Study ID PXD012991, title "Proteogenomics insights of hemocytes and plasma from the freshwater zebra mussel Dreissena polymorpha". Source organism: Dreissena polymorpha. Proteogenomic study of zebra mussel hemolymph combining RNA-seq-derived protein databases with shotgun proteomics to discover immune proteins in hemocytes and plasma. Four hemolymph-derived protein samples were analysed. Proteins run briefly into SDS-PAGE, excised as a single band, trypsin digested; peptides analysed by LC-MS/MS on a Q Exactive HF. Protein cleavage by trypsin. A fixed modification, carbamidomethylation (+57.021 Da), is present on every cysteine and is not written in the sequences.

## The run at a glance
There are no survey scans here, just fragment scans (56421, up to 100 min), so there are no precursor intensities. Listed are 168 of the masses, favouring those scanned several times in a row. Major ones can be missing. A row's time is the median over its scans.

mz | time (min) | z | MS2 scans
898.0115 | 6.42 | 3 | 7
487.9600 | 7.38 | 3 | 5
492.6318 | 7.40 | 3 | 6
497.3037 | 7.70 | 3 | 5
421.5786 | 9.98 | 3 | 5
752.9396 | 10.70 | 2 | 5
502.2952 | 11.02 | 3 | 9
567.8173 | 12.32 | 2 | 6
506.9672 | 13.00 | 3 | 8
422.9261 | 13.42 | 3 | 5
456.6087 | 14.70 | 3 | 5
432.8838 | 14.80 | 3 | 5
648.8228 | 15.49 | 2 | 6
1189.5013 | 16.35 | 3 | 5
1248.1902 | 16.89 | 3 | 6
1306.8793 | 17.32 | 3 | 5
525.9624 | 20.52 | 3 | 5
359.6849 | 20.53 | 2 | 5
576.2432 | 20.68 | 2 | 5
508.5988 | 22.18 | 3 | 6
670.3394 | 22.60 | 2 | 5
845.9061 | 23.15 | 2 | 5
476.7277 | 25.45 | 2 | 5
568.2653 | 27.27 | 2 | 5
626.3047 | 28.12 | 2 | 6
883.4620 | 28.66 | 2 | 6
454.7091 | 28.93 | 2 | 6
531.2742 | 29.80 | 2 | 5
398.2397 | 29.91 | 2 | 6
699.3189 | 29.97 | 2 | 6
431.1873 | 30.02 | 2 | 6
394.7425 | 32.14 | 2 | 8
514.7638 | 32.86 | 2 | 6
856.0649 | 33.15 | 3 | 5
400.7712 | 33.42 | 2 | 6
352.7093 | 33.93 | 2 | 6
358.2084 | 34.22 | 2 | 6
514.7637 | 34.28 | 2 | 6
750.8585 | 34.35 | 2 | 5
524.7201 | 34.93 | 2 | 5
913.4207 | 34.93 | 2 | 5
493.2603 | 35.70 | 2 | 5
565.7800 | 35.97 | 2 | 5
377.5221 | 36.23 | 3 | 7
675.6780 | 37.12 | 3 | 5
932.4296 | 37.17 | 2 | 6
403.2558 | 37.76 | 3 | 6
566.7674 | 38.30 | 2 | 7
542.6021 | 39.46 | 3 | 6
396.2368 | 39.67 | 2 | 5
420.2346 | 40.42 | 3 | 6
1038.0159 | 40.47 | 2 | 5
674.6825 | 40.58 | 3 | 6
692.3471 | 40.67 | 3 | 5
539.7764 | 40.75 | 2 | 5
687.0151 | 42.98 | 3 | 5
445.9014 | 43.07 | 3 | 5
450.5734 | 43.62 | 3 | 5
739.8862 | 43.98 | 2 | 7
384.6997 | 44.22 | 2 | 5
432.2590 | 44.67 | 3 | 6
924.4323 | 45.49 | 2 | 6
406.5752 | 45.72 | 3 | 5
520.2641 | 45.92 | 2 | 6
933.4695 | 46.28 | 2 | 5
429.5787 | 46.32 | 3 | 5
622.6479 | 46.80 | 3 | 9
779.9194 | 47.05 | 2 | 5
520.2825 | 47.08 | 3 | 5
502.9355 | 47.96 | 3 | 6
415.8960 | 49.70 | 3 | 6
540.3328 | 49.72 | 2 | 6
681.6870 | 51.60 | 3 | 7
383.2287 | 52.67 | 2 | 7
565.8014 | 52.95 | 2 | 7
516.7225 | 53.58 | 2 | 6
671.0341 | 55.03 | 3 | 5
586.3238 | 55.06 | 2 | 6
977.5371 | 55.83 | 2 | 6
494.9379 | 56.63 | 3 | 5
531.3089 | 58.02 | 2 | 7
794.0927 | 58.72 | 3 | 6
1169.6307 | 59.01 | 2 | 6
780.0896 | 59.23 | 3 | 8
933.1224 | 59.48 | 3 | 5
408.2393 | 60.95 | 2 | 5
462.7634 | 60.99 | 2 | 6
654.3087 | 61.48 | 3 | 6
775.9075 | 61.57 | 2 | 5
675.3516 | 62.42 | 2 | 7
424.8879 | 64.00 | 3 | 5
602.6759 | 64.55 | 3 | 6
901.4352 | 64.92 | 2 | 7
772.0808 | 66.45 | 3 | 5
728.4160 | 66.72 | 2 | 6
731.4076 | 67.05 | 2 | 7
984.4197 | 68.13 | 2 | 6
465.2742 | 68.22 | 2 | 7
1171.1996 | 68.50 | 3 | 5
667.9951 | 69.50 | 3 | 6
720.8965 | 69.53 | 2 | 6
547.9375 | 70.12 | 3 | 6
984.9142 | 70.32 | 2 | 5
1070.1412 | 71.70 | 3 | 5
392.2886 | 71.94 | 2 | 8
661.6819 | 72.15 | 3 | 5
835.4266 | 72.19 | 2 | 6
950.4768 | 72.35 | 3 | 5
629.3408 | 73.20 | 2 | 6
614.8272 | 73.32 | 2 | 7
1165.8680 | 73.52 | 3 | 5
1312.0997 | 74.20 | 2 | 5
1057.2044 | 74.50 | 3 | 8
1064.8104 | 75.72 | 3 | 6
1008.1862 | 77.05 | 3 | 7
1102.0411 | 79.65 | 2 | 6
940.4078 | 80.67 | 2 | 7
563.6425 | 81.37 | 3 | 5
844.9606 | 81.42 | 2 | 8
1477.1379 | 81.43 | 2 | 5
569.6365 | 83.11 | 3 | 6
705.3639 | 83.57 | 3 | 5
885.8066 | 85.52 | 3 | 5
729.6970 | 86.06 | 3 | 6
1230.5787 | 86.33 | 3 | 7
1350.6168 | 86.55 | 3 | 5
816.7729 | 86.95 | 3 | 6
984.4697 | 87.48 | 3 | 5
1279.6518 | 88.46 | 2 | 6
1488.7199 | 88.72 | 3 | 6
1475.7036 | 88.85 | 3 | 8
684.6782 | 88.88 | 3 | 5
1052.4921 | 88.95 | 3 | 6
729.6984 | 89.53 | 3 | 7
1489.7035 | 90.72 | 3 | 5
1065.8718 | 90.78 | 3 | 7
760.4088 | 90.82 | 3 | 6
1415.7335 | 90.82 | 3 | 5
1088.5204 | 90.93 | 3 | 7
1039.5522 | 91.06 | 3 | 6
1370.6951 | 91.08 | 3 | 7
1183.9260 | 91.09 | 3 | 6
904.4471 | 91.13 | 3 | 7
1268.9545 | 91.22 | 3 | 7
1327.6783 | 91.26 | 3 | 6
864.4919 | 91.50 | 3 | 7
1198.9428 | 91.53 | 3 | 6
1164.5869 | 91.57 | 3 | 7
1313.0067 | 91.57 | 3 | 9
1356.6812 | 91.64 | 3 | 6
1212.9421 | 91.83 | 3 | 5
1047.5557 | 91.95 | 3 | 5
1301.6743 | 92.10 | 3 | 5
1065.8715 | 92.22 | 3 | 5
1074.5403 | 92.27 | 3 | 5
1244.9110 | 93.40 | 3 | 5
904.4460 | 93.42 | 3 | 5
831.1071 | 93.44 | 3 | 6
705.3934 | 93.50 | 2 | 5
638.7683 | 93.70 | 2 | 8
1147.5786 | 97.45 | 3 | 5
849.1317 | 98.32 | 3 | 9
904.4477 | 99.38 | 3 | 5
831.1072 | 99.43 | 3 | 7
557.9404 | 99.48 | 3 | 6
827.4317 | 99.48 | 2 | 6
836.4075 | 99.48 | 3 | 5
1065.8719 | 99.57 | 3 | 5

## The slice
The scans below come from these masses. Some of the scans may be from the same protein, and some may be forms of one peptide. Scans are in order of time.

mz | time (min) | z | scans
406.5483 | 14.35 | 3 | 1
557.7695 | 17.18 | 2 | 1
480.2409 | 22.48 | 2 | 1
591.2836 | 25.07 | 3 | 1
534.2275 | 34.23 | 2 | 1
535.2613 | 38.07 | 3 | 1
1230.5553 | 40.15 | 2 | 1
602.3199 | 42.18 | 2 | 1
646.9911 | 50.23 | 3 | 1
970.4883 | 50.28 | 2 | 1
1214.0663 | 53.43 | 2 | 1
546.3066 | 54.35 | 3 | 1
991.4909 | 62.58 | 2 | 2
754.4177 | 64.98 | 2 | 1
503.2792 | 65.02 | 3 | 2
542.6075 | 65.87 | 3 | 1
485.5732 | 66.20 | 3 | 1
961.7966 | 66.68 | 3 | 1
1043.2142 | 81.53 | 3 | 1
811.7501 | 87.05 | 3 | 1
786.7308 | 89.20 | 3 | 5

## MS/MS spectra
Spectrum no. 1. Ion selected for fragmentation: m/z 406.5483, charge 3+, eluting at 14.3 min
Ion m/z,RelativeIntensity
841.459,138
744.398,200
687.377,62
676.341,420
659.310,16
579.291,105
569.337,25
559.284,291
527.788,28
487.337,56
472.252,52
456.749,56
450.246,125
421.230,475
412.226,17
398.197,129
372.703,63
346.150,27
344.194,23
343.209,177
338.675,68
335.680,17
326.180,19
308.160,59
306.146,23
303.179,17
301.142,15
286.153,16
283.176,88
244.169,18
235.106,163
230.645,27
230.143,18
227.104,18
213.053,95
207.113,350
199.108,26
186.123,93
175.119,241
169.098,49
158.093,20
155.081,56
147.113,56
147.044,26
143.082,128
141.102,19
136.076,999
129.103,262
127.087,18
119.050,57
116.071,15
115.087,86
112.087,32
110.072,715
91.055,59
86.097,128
Labelled peaks: y1 +R at 175.119, y3 +PA at 343.209, y4 +E at 472.252, y5 +S at 559.284, y6 +K at 687.377, y6^2 at 344.194, y7 +G at 744.398, y7^2 at 372.703, y8 +P at 841.459, y8^2 at 421.230, y9^2 +A at 456.749, y11^2 +AA at 527.788, b2 +YA at 235.106, b3 +A at 306.146, y1-NH3 at 158.093, y3-NH3 at 326.180, y6-NH3^2 at 335.680, y8-H2O^2 at 412.226, a2 at 207.113, int AA-CO at 115.087, int PG-CO at 127.087, int AP-CO at 141.102, int AA at 143.082, int PG at 155.081, int AP at 169.098, int GK at 186.123, int EP-CO at 199.108, int EP at 227.104, int PGK at 283.176, immonium R-NH3 at 112.087, immonium Y at 136.076
Proposed sequence: YAAAPGKSEPAR
How sure: 0.99

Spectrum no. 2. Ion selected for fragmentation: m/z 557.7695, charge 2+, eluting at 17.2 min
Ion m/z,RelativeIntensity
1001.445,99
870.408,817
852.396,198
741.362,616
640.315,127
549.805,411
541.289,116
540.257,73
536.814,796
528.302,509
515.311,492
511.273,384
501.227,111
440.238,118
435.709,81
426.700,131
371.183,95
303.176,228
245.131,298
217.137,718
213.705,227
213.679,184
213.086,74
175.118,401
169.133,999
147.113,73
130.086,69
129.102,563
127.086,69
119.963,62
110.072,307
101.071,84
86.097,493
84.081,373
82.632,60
Labelled peaks: y1 +R at 175.118, y3 +AG at 303.176, y4 +H at 440.238, y5 +A at 511.273, y6 +E at 640.315, y7 +T at 741.362, y7^2 at 371.183, y8 +E at 870.408, y8^2 at 435.709, y9 +M at 1001.445, y9^2 at 501.227, b2 +LM at 245.131, y8-H2O at 852.396, y8-H2O^2 at 426.700, a2 at 217.137, immonium L/I at 86.097, immonium H at 110.072
Proposed sequence: LMETEAHAGR
How sure: 0.99

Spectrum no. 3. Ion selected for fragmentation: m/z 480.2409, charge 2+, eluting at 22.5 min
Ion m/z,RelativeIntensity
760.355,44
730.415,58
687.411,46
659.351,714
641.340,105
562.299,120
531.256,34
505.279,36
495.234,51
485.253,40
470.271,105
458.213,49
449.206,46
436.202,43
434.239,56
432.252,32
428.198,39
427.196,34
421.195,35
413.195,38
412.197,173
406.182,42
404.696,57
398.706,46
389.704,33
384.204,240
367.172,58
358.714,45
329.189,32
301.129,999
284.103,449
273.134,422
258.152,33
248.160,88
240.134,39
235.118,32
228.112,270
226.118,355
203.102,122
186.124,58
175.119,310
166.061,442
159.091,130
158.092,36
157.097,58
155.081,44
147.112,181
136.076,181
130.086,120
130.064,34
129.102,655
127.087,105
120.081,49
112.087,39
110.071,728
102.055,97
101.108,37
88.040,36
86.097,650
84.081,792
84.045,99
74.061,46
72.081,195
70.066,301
Labelled peaks: y1 +K at 147.112, y2 +T at 248.160, y3 +W at 434.239, y4 +A at 505.279, y5 +G at 562.299, y6 +P at 659.351, y7^2 +H at 398.706, b2 +YH at 301.129, y1-H2O at 129.102, y1-NH3 at 130.086, y6-H2O at 641.340, y7-H2O^2 at 389.704, a2 at 273.134, int PGA at 226.118, int PGAW at 412.197, immonium P at 70.066, immonium T at 74.061, immonium K-NH3 at 84.081, immonium K at 101.108, immonium H at 110.071, immonium Y at 136.076, immonium W at 159.091
Proposed sequence: YHPGAWTK
How sure: 0.99

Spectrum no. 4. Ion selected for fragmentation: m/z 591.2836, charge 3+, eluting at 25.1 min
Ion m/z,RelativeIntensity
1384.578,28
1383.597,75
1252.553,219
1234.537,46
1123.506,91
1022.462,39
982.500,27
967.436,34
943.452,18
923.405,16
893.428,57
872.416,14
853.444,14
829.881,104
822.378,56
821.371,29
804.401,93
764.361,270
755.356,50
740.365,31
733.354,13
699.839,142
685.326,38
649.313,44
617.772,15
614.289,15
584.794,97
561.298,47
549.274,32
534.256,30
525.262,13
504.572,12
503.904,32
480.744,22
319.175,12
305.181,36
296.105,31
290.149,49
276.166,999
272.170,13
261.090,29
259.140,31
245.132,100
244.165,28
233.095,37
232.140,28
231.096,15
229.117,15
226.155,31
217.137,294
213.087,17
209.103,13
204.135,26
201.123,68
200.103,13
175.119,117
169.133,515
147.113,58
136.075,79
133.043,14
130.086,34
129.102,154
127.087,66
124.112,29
Against scan 2, this peptide measures about 657.30 Da heavier. Shared peaks include that scan's b2 and y1. Shifted by that mass, divided by the ion's charge: scan 2's y7^2 to 699.839 (y13^2 here), y8^2 to 764.361 (y14^2 here), y9^2 to 829.881 (y15^2 here).
Labelled peaks: y1 +R at 175.119, y2 +T at 276.166, y5 +VAD at 561.298, y9^2 at 480.744, y10^2 +H at 549.274, y11^2 +A at 584.794, y12^2 +E at 649.313, y13^2 +T at 699.839, y14^2 +E at 764.361, y15^2 +M at 829.881, b2 +LM at 245.132, y2-NH3 at 259.140, y8-NH3 at 872.416, y9-NH3 at 943.452, y14-H2O^2 at 755.356, y15-NH3^2 at 821.371, a2 at 217.137, int AH at 209.103, int ET-H2O at 213.087, int ET at 231.096, int ME-CO at 233.095, int ME at 261.090
Proposed sequence: LMETEAHAGRDVADTR
How sure: 0.99

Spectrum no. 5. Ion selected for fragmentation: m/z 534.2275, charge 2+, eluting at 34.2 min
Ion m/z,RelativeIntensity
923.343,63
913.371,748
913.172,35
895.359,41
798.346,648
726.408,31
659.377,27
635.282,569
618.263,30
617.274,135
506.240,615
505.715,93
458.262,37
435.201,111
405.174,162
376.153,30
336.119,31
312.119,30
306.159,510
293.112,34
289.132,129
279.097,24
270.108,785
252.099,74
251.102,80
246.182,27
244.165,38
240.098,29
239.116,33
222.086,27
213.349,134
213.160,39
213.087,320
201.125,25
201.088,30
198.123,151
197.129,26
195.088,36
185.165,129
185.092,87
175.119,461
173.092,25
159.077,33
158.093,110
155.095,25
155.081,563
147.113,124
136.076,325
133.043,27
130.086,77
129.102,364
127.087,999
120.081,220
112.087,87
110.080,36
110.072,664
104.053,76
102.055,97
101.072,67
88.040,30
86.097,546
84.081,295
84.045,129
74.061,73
Labelled peaks: y1 +R at 175.119, y2 +M at 306.159, y3 +E at 435.201, y4 +A at 506.240, y5 +E at 635.282, y6 +Y at 798.346, y7 +D at 913.371, y8^2 +P at 505.715, b2 +GP at 155.081, b3 +D at 270.108, y1-NH3 at 158.093, y2-NH3 at 289.132, y5-H2O at 617.274, y7-H2O at 895.359, b3-H2O at 252.099, a2 at 127.087, int EA-CO at 173.092, int PD-CO at 185.092, int EA at 201.088, int PD at 213.087, int DY-CO at 251.102, int DY at 279.097, int YE at 293.112, int PDY at 376.153, immonium E-H2O at 84.045, immonium D at 88.040, immonium E at 102.055, immonium M at 104.053, immonium R-NH3 at 112.087, immonium Y at 136.076
Proposed sequence: GPDYEAEMR
How sure: 0.99

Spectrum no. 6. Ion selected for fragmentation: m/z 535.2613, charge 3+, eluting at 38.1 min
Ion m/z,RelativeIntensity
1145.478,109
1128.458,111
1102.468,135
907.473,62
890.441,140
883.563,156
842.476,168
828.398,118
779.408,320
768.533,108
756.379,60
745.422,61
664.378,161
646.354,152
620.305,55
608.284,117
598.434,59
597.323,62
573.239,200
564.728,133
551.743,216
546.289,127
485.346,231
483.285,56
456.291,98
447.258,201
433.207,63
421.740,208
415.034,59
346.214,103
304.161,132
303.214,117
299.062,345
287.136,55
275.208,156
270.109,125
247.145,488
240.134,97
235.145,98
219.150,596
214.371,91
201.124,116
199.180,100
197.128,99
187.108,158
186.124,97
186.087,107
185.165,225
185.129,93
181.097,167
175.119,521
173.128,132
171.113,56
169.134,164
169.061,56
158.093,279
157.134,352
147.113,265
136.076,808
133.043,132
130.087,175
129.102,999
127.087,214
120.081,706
Labelled peaks: none made
Proposed sequence: unassigned

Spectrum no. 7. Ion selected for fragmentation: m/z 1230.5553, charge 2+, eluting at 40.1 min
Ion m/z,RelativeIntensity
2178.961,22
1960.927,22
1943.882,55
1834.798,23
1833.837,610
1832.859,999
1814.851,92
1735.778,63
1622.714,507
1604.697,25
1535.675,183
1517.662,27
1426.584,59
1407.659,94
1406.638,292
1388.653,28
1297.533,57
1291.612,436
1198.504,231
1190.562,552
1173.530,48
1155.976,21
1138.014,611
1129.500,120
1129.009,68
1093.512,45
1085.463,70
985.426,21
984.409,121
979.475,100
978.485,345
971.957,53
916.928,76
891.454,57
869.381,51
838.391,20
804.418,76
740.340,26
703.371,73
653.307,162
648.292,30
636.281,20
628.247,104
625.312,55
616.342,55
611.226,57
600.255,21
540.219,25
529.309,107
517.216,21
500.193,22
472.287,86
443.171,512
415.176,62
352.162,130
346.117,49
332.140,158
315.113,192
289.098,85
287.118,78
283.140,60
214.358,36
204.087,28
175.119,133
Labelled peaks: y1 +R at 175.119, y4 +PTV at 472.287, y5 +G at 529.309, y6 +S at 616.342, y7 +S at 703.371, y8 +T at 804.418, y9 +S at 891.454, y10 +S at 978.485, y11 +D at 1093.512, y12 +P at 1190.562, y13 +T at 1291.612, y14 +D at 1406.638, y15 +E at 1535.675, y16 +S at 1622.714, y18 +PI at 1832.859, y18^2 at 916.928, y22^2 at 1138.014, y23^2 +A at 1173.530, b3 +NAP at 283.140, b5 +GC at 500.193, b6 +Q at 628.247, b8 +PI at 838.391, y15-H2O at 1517.662, y16-H2O at 1604.697, y18-H2O at 1814.851, y19-NH3 at 1943.882, y19-H2O^2 at 971.957, y22-H2O^2 at 1129.009, y22-NH3^2 at 1129.500, b6-NH3 at 611.226, a6 at 600.255, int CQ at 289.098, int PGC at 315.113, int GCQ at 346.117, int PGCQ at 443.171, int PGCQPI at 653.307
Proposed sequence: NAPGCQPISEDTPDSSTSSGPTVR
How sure: 0.99

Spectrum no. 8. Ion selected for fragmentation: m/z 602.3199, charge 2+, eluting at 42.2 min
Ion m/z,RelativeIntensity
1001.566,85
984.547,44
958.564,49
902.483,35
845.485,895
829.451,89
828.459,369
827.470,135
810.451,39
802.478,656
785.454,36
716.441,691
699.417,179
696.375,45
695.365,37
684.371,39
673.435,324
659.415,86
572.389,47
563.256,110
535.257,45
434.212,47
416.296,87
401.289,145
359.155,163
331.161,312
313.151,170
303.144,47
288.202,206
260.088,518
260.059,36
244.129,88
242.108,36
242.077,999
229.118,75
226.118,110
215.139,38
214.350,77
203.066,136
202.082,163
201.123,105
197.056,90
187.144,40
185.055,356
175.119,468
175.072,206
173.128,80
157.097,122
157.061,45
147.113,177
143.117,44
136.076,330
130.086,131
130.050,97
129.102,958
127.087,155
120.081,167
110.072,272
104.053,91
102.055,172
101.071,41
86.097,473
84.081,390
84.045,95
Labelled peaks: y1 +R at 175.119, y2 +I at 288.202, y3 +I at 401.289, y4 +K(+43.01) at 572.389, y5 +S at 659.415, y6 +G at 716.441, y7 +E at 845.485, y9 +GV at 1001.566, b2 +DS at 203.066, b3 +G at 260.088, b4 +V at 359.155, y6-NH3 at 699.417, y7-H2O at 827.470, y7-NH3 at 828.459, y9-NH3 at 984.547, b2-H2O at 185.055, b3-H2O at 242.077, a2 at 175.072, a4 at 331.161, int GV-CO at 129.102, int GV at 157.097, int VE-CO at 201.123, int SGV-H2O at 226.118, int VE at 229.118, int SGV at 244.129, immonium E-H2O at 84.045, immonium L/I at 86.097, immonium E at 102.055
Proposed sequence: DSGVEGSK(+43.01)IIR
How sure: 0.90

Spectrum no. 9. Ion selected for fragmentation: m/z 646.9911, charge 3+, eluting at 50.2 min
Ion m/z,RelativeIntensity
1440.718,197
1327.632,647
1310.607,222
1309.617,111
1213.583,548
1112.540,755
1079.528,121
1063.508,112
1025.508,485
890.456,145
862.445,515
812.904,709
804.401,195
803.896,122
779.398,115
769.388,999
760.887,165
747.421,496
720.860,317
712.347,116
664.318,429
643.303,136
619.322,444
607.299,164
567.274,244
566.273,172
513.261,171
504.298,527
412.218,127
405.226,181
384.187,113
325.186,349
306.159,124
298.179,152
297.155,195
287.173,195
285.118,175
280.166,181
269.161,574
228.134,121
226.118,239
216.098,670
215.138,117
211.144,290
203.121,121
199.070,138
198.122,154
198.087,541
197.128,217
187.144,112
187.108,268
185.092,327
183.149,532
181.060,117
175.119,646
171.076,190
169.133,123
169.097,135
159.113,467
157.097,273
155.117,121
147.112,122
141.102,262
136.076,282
Labelled peaks: y1 +R at 175.119, y2 +M at 306.159, y3 +V at 405.226, y3^2 at 203.121, y4 +V at 504.298, y5 +D at 619.322, y6 +K at 747.421, y7 +D at 862.445, y8 +Y at 1025.508, y8^2 at 513.261, y9 +S at 1112.540, y10 +T at 1213.583, y10^2 at 607.299, y11 +N at 1327.632, y11^2 at 664.318, y12 +L at 1440.718, y12^2 at 720.860, y13^2 +P at 769.388, y14^2 +S at 812.904, b3 +AGS at 216.098, y11-H2O at 1309.617, y11-NH3 at 1310.607, y12-NH3^2 at 712.347, y14-H2O^2 at 803.896, y14-NH3^2 at 804.401, b3-H2O at 198.087, b4-H2O at 297.155, b5-H2O at 384.187, int SP-CO at 157.097, int SV-CO at 159.113, int SV-H2O at 169.097, int PL-CO at 183.149, int SP at 185.092, int SV at 187.108, int PL at 211.144, int LN at 228.134, int PLN at 325.186, int SPLN at 412.218, immonium Y at 136.076
Proposed sequence: AGSVSPLNTSYDKDVVMR
How sure: 0.99

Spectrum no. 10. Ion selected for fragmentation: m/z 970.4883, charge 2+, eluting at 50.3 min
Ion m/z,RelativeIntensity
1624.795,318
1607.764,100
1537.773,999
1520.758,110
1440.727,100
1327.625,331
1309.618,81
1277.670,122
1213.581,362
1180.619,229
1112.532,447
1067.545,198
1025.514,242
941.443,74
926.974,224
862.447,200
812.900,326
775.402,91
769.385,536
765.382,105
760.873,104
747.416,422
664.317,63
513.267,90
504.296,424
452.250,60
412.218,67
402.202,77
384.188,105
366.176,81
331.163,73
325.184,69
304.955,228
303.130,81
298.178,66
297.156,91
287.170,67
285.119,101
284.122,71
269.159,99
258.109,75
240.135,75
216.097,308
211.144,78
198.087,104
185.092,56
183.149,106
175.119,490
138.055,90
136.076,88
Labelled peaks: y1 +R at 175.119, y4 +VVM at 504.296, y6 +KD at 747.416, y7 +D at 862.447, y8 +Y at 1025.514, y9 +S at 1112.532, y10 +T at 1213.581, y11 +N at 1327.625, y11^2 at 664.317, y12 +L at 1440.727, y13 +P at 1537.773, y13^2 at 769.385, y14 +S at 1624.795, y14^2 at 812.900, b3 +AGS at 216.097, b5 +VS at 402.202, y11-H2O at 1309.618, y13-NH3 at 1520.758, y13-NH3^2 at 760.873, y14-NH3 at 1607.764, b3-H2O at 198.087, b4-H2O at 297.156, b5-H2O at 384.188, int PL-CO at 183.149, int SP at 185.092, int PL at 211.144, int NTS-H2O at 285.119, int SPL at 298.178, int NTS at 303.130, int PLN at 325.184, int GSVS at 331.163, int SPLN at 412.218, int PLNTS at 513.267, immonium Y at 136.076
Proposed sequence: AGSVSPLNTSYDKDVVMR picked at isotope +1
How sure: 0.99

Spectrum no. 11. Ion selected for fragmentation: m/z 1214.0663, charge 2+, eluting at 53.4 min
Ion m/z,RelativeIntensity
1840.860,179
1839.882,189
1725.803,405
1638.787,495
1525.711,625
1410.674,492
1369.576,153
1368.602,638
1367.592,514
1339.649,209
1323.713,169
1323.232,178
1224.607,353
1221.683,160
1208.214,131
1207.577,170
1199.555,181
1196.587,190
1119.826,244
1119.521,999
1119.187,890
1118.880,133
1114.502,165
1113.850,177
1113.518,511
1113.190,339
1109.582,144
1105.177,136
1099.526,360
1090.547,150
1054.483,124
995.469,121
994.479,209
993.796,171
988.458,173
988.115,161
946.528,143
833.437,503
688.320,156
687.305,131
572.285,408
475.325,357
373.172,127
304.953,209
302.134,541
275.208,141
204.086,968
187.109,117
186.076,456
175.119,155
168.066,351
Labelled peaks: y2 +KK at 275.208, y4 +SL at 475.325, y7 +NED at 833.437, y8 +I at 946.528, y9 +Y at 1109.582, y10 +D at 1224.607, y11 +D at 1339.649, y12 +A at 1410.674, y13 +D at 1525.711, y14 +L at 1638.787, y15 +S at 1725.803, y16 +N at 1839.882, b2 +SV at 187.109, b3 +D at 302.134, b4 +A at 373.172, y10-NH3 at 1207.577, y19-H2O^2 at 1054.483
Proposed sequence: SVDASQNSLDADDYINEDSLKK
How sure: 0.99

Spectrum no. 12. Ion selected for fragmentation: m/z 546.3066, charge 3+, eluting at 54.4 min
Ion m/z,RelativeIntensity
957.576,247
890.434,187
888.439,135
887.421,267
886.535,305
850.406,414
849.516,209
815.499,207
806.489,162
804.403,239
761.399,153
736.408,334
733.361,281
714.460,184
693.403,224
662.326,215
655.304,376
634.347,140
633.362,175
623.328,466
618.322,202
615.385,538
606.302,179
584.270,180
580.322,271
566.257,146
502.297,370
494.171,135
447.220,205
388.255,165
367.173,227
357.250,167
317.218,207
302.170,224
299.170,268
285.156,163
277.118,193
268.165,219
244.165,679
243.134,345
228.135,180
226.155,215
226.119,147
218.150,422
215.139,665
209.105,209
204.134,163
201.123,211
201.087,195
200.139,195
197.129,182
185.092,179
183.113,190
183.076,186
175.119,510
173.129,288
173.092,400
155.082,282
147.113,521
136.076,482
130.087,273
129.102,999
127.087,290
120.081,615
Labelled peaks: y1 +K at 147.113, y2 +A at 218.150, y3 +V at 317.218, y4 +A at 388.255, y5 +N at 502.297, y6 +L at 615.385, y7 +V at 714.460, y8 +T at 815.499, y9 +A at 886.535, y10 +A at 957.576, b2 +EA at 201.087, y1-H2O at 129.102, y1-NH3 at 130.087, y2-H2O at 200.139, y2-NH3 at 201.123, b2-H2O at 183.076, b6-H2O at 662.326, b7-H2O at 733.361, b8-H2O at 804.403, a2 at 173.092, int NAV at 285.156, int LNA at 299.170, int TQH at 367.173
Proposed sequence: EAITQHAATVLNAVAK
How sure: 0.99

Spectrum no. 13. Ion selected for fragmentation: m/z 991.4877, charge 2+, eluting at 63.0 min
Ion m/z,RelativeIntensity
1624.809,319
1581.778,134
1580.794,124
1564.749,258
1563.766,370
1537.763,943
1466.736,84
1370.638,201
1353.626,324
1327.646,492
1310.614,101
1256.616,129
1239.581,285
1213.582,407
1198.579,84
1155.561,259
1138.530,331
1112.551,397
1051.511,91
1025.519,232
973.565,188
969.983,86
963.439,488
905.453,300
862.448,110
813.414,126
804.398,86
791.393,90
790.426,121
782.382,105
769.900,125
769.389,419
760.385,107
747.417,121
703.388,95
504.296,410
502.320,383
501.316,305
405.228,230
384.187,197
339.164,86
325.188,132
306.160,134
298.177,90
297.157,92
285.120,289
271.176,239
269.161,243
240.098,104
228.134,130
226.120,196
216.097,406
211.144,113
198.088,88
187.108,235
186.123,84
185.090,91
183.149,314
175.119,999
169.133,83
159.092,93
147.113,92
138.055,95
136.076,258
Labelled peaks: none made
Proposed sequence: unassigned

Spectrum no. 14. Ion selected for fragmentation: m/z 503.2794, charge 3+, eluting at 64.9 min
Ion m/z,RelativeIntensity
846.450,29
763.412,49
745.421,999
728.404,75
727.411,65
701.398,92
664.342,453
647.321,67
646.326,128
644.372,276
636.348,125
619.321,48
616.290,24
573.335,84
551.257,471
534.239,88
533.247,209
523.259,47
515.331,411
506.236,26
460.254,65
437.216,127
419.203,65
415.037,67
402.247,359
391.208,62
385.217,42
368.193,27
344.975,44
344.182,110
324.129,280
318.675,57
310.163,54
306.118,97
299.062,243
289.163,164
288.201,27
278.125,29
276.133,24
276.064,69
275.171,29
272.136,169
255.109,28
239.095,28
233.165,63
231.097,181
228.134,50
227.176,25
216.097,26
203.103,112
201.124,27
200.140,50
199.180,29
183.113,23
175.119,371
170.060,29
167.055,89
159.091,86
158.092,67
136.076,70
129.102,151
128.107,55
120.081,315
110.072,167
Labelled peaks: y1 +R at 175.119, y2 +N at 289.163, y3 +I at 402.247, y4 +L at 515.331, y5 +E at 644.372, y6 +T at 745.421, b3 +EGH at 324.129, b4 +I at 437.216, b5 +N at 551.257, b5^2 at 276.133, b6 +I at 664.342, b7 +V at 763.412, y1-NH3 at 158.092, y2-NH3 at 272.136, y3-NH3 at 385.217, y6-H2O at 727.411, b3-H2O at 306.118, b4-H2O at 419.203, b5-H2O at 533.247, b6-H2O at 646.326, b6-NH3 at 647.321, b8-H2O at 846.450, a6 at 636.348, int VT-H2O at 183.113, int LI-CO at 199.180, int IN-CO at 200.140, int VT at 201.124, int TE-CO at 203.103, int LI at 227.176, int IN at 228.134, int TE at 231.097, int TEL at 344.182, immonium H at 110.072
Proposed sequence: EGHINIVTELINR
How sure: 0.99

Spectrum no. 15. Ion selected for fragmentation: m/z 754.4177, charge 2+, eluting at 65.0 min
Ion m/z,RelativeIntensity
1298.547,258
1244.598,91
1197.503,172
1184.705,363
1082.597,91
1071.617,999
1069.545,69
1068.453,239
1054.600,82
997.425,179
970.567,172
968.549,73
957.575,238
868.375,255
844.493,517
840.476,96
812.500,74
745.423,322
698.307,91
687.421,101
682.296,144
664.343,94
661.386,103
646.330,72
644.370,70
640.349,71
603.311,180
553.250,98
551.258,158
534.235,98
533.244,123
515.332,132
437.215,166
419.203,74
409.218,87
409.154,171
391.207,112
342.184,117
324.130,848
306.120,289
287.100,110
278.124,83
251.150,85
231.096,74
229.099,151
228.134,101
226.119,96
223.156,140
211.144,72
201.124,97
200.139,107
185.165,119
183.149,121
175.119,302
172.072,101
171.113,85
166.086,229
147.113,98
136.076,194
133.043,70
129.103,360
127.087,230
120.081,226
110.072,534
The same neutral mass as scan 14, in a different charge state and at about the same time. The peaks in common include that scan's b3, b4, b5, b6, y1, y4, y5 and y6.
Labelled peaks: y1 +R at 175.119, y4 +LIN at 515.332, y5 +E at 644.370, y6 +T at 745.423, y7 +V at 844.493, y8 +I at 957.575, y9 +N at 1071.617, y10 +I at 1184.705, y11^2 +H at 661.386, b3 +EGH at 324.130, b4 +I at 437.215, b5 +N at 551.258, b6 +I at 664.343, y9-NH3 at 1054.600, b3-H2O at 306.120, b4-H2O at 419.203, b5-H2O at 533.244, b5-NH3 at 534.235, b6-H2O at 646.330, a4 at 409.218, int IN-CO at 200.139, int VT at 201.124, int HI-CO at 223.156, int IN at 228.134, int TE at 231.096, int HI at 251.150, immonium H at 110.072
Proposed sequence: EGHINIVTELINR
How sure: 0.99

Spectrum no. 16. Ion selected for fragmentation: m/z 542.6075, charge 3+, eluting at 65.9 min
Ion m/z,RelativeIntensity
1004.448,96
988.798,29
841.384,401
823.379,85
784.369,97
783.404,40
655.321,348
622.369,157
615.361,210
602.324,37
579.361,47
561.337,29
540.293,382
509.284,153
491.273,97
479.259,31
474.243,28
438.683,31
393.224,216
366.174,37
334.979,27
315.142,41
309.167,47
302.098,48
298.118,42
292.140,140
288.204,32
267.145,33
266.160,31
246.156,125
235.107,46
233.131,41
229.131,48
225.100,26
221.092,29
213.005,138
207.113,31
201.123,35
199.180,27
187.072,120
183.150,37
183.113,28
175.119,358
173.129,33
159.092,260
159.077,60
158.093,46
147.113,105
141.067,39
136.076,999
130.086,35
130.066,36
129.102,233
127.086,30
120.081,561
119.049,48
Labelled peaks: y1 +R at 175.119, y2 +A at 246.156, y3 +F at 393.224, y4 +F at 540.293, y5 +D at 655.321, y6 +E at 784.369, y7 +G at 841.384, y8 +Y at 1004.448, b2 +K(+43.01)H at 309.167, b4 +SL at 509.284, b5 +L at 622.369, y1-NH3 at 158.093, y2-NH3 at 229.131, y7-H2O at 823.379, b2-NH3 at 292.140, b4-H2O at 491.273, int GE-CO at 159.077, int SL-CO at 173.129, int SL-H2O at 183.113, int GE at 187.072, int SL at 201.123, int YG at 221.092, int HS at 225.100, int GED at 302.098, immonium F at 120.081, immonium Y at 136.076
Proposed sequence: K(+43.01)HSLLYGEDFFAR
How sure: 0.70
Next best: (+43.01)-KHSLLYGEDFFAR [0.15]
The fragments leave the site open.

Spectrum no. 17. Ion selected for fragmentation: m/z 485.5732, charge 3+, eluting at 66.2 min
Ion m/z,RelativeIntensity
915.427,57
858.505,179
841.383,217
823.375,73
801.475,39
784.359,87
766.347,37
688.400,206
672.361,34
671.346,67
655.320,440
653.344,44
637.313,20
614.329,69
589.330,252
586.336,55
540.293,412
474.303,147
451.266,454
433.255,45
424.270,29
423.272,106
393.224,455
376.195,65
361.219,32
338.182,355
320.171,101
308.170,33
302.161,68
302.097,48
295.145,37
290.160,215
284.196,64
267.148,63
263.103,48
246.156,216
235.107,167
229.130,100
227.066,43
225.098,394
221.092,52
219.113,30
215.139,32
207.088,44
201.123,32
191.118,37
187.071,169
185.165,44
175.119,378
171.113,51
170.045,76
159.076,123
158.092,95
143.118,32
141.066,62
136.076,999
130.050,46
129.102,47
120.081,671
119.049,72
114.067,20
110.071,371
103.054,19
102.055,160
Labelled peaks: y1 +R at 175.119, y2 +A at 246.156, y3 +F at 393.224, y4 +F at 540.293, y5 +D at 655.320, y6 +E at 784.359, y7 +G at 841.383, b2 +HS at 225.098, b3 +L at 338.182, b4 +L at 451.266, b5 +Y at 614.329, b6 +G at 671.346, b8 +ED at 915.427, y1-NH3 at 158.092, y2-NH3 at 229.130, y3-NH3 at 376.195, y5-H2O at 637.313, y6-H2O at 766.347, y7-H2O at 823.375, b2-H2O at 207.088, b3-H2O at 320.171, b4-H2O at 433.255, b6-H2O at 653.344, a4 at 423.272, a5 at 586.336, int GE-CO at 159.076, int GE at 187.071, int FA-CO at 191.118, int SL at 201.123, int FA at 219.113, int YG at 221.092, int DF-CO at 235.107, int DF at 263.103, int FF-CO at 267.148, int FF at 295.145, int GED at 302.097, immonium E at 102.055, immonium H at 110.071, immonium F at 120.081, immonium Y at 136.076
Proposed sequence: HSLLYGEDFFAR
How sure: 0.99

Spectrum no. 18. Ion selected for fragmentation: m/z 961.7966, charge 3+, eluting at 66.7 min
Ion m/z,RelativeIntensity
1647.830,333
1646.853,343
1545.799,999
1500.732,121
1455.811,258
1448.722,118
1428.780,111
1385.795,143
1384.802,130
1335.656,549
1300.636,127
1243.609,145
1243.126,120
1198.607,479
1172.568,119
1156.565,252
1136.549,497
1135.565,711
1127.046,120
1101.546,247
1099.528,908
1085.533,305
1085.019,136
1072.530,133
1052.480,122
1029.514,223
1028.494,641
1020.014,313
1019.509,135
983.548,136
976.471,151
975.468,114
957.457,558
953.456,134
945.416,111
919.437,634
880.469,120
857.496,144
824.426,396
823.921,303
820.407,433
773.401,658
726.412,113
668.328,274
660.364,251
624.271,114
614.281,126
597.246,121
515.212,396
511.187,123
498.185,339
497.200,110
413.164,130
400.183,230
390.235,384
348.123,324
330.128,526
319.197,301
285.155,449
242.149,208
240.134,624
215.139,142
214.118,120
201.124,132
Labelled peaks: y3 +TAK at 319.197, y4 +A at 390.235, y7 +GNV at 660.364, y8 +C at 820.407, y9 +H at 957.457, y10 +A at 1028.494, y11 +A at 1099.528, y12 +V at 1198.607, y13 +H at 1335.656, y13^2 at 668.328, y14 +L at 1448.722, y15 +P at 1545.799, y15^2 at 773.401, y16 +T at 1646.853, y16^2 at 823.921, y17^2 +L at 880.469, y19^2 +DY at 1019.509, y20^2 +M at 1085.019, y21^2 +T at 1135.565, b3 +ANV at 285.155, b4 +D at 400.183, b5 +D at 515.212, b6 +V at 614.281, y2-NH3 at 201.124, y21-NH3^2 at 1127.046, b5-H2O at 497.200, b5-NH3 at 498.185, b6-NH3 at 597.246, b17-H2O^2 at 919.437, int NV at 214.118, int LT at 215.139, int VAA at 242.149, int VDD at 330.128, int TMD at 348.123, int TMDY at 511.187, y16^2 isotope at 824.426, y19^2 isotope at 1020.014
Proposed sequence: ANVDDVTMDYLTPLHVAAHCGNVATAK
How sure: 0.99

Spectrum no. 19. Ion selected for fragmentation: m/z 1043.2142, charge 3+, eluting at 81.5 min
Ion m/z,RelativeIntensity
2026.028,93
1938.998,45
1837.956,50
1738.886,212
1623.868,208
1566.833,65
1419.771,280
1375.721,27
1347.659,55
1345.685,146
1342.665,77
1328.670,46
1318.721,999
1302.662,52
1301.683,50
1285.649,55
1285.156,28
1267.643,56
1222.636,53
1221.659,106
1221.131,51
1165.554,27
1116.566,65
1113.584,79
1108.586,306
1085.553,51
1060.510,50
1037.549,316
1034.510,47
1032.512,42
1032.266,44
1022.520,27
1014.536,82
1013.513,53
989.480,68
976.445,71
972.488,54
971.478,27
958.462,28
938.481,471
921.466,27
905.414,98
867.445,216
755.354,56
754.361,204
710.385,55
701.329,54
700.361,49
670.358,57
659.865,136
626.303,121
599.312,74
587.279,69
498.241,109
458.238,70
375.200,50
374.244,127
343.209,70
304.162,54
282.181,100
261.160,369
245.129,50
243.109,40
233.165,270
Labelled peaks: y2 +ER at 304.162, y4 +GH at 498.241, y5 +Q at 626.303, y6 +Q at 754.361, y7 +L at 867.445, y8 +A at 938.481, y9 +V at 1037.549, y10 +A at 1108.586, y11 +L at 1221.659, y12 +P at 1318.721, y12^2 at 659.865, y13 +T at 1419.771, y13^2 at 710.385, y14 +F at 1566.833, y15 +G at 1623.868, y16 +D at 1738.886, y17 +V at 1837.956, y18 +T at 1938.998, y19 +S at 2026.028, y19^2 at 1013.513, y21^2 +SL at 1113.584, y23^2 +SQ at 1221.131, y25^2 +GA at 1285.156, b2 +FL at 261.160, b3 +L at 374.244, y8-NH3 at 921.466, y12-NH3 at 1301.683, b6-NH3 at 599.312, b7-NH3 at 670.358, b10-NH3 at 972.488, b11-NH3 at 1085.553, a2 at 233.165, int ANG at 243.109, int PLA at 282.181, y25^2 isotope at 1285.649
Proposed sequence: FLLANGASQSLSTVDGFTPLAVALQQGHER
How sure: 0.99

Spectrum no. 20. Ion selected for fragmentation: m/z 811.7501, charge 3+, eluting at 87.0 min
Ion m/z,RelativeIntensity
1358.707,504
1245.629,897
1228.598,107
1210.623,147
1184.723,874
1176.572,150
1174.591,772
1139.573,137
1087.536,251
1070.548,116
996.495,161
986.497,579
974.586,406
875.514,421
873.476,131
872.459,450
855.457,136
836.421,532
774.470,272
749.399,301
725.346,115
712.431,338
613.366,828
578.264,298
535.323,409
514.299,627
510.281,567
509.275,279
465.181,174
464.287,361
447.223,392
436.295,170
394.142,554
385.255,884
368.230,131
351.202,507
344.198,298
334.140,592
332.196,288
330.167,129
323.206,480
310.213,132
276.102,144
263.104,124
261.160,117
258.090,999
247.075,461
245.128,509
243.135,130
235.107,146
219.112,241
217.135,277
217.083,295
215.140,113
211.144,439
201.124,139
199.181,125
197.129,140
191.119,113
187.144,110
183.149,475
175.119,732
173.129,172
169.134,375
Labelled peaks: y1 +R at 175.119, y3 +PL at 385.255, y4 +E at 514.299, y5 +V at 613.366, y6 +V at 712.431, y7 +C at 872.459, y8 +N at 986.497, y10 +ST at 1174.591, y11 +A at 1245.629, y12 +L at 1358.707, b2 +MD at 247.075, b3 +F at 394.142, b4 +A at 465.181, b5 +L at 578.264, y3-NH3 at 368.230, y11-NH3 at 1228.598, int PVL at 310.213, int FAL at 332.196, int DFA at 334.140, int PGPV at 351.202, int DFAL at 447.223, int PGPVL at 464.287, int PGPVLA at 535.323
Proposed sequence: MDFALFPGPVLASTNCVVEPLR
How sure: 0.99

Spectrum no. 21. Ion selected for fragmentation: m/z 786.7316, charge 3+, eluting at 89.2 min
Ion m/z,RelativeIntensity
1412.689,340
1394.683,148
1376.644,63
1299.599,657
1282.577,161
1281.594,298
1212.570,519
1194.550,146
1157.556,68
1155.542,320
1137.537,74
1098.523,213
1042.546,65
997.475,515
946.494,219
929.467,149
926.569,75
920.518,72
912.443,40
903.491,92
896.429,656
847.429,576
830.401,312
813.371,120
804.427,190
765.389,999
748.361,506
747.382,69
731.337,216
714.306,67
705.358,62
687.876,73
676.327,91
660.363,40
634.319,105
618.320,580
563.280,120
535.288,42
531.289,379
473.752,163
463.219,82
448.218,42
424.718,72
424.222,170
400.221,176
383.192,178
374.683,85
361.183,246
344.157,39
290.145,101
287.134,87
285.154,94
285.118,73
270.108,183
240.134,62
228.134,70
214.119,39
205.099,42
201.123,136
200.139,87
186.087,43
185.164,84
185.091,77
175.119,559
Labelled peaks: none made
Proposed sequence: none found

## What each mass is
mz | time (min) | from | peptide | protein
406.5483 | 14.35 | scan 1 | YAAAPGKSEPAR | Ankyrin (A0A9D4RKC4)
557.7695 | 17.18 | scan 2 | LMETEAHAGR | Ankyrin (A0A9D4RKC4)
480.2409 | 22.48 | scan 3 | YHPGAWTK | Tyrosine-protein kinase (A0A9D4QRJ1)
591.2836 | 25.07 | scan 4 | LMETEAHAGRDVADTR | Ankyrin (A0A9D4RKC4)
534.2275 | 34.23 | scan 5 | GPDYEAEMR | Ankyrin (A0A9D4RKC4)
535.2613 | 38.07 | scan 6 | unknown | -
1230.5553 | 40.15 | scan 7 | NAPGCQPISEDTPDSSTSSGPTVR | Tyrosine-protein kinase (A0A9D4QRJ1)
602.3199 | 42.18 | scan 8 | DSGVEGSK(+43.01)IIR | Ankyrin (A0A9D4RKC4)
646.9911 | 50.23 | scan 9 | AGSVSPLNTSYDKDVVMR | Ankyrin (A0A9D4RKC4)
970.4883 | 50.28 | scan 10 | AGSVSPLNTSYDKDVVMR picked at isotope +1 | Ankyrin (A0A9D4RKC4)
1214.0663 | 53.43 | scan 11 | SVDASQNSLDADDYINEDSLKK | Ankyrin (A0A9D4RKC4)
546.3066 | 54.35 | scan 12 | EAITQHAATVLNAVAK | Hydroxylamine reductase (A0A9D4S3U6)
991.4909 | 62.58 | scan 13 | unknown | -
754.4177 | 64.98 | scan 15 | EGHINIVTELINR | Ankyrin (A0A9D4RKC4)
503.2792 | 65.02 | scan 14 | EGHINIVTELINR | Ankyrin (A0A9D4RKC4)
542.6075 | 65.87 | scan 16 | K(+43.01)HSLLYGEDFFAR (site uncertain) | Ankyrin (A0A9D4RKC4)
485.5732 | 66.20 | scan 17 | HSLLYGEDFFAR | Ankyrin (A0A9D4RKC4)
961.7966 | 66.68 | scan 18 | ANVDDVTMDYLTPLHVAAHCGNVATAK | Ankyrin (A0A9D4RKC4)
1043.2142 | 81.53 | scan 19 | FLLANGASQSLSTVDGFTPLAVALQQGHER | Ankyrin (A0A9D4RKC4)
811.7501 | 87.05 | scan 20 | MDFALFPGPVLASTNCVVEPLR | Hydroxylamine reductase (A0A9D4S3U6)
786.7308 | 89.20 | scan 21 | unknown | -

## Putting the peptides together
- Scans 1, 2, 4, 5, 8, 9, 10, 11, 14, 15, 16, 17, 18 and 19: 12 peptides of Ankyrin (DPMN_032706, A0A9D4RKC4). These scans cover residues 59-71, 133-162, 334-360, 877-894, 923-931, 964-1008, 1013-1028 and 1090-1101 of its 1138 residues.
- Scans 3 and 7: 2 peptides of Tyrosine-protein kinase (DPMN_113413, A0A9D4QRJ1). These scans cover residues 91-98 and 112-135 of its 494 residues.
- Scans 12 and 20: 2 peptides of Hydroxylamine reductase (DPMN_015673, A0A9D4S3U6). These scans cover residues 382-403 and 464-479 of its 642 residues.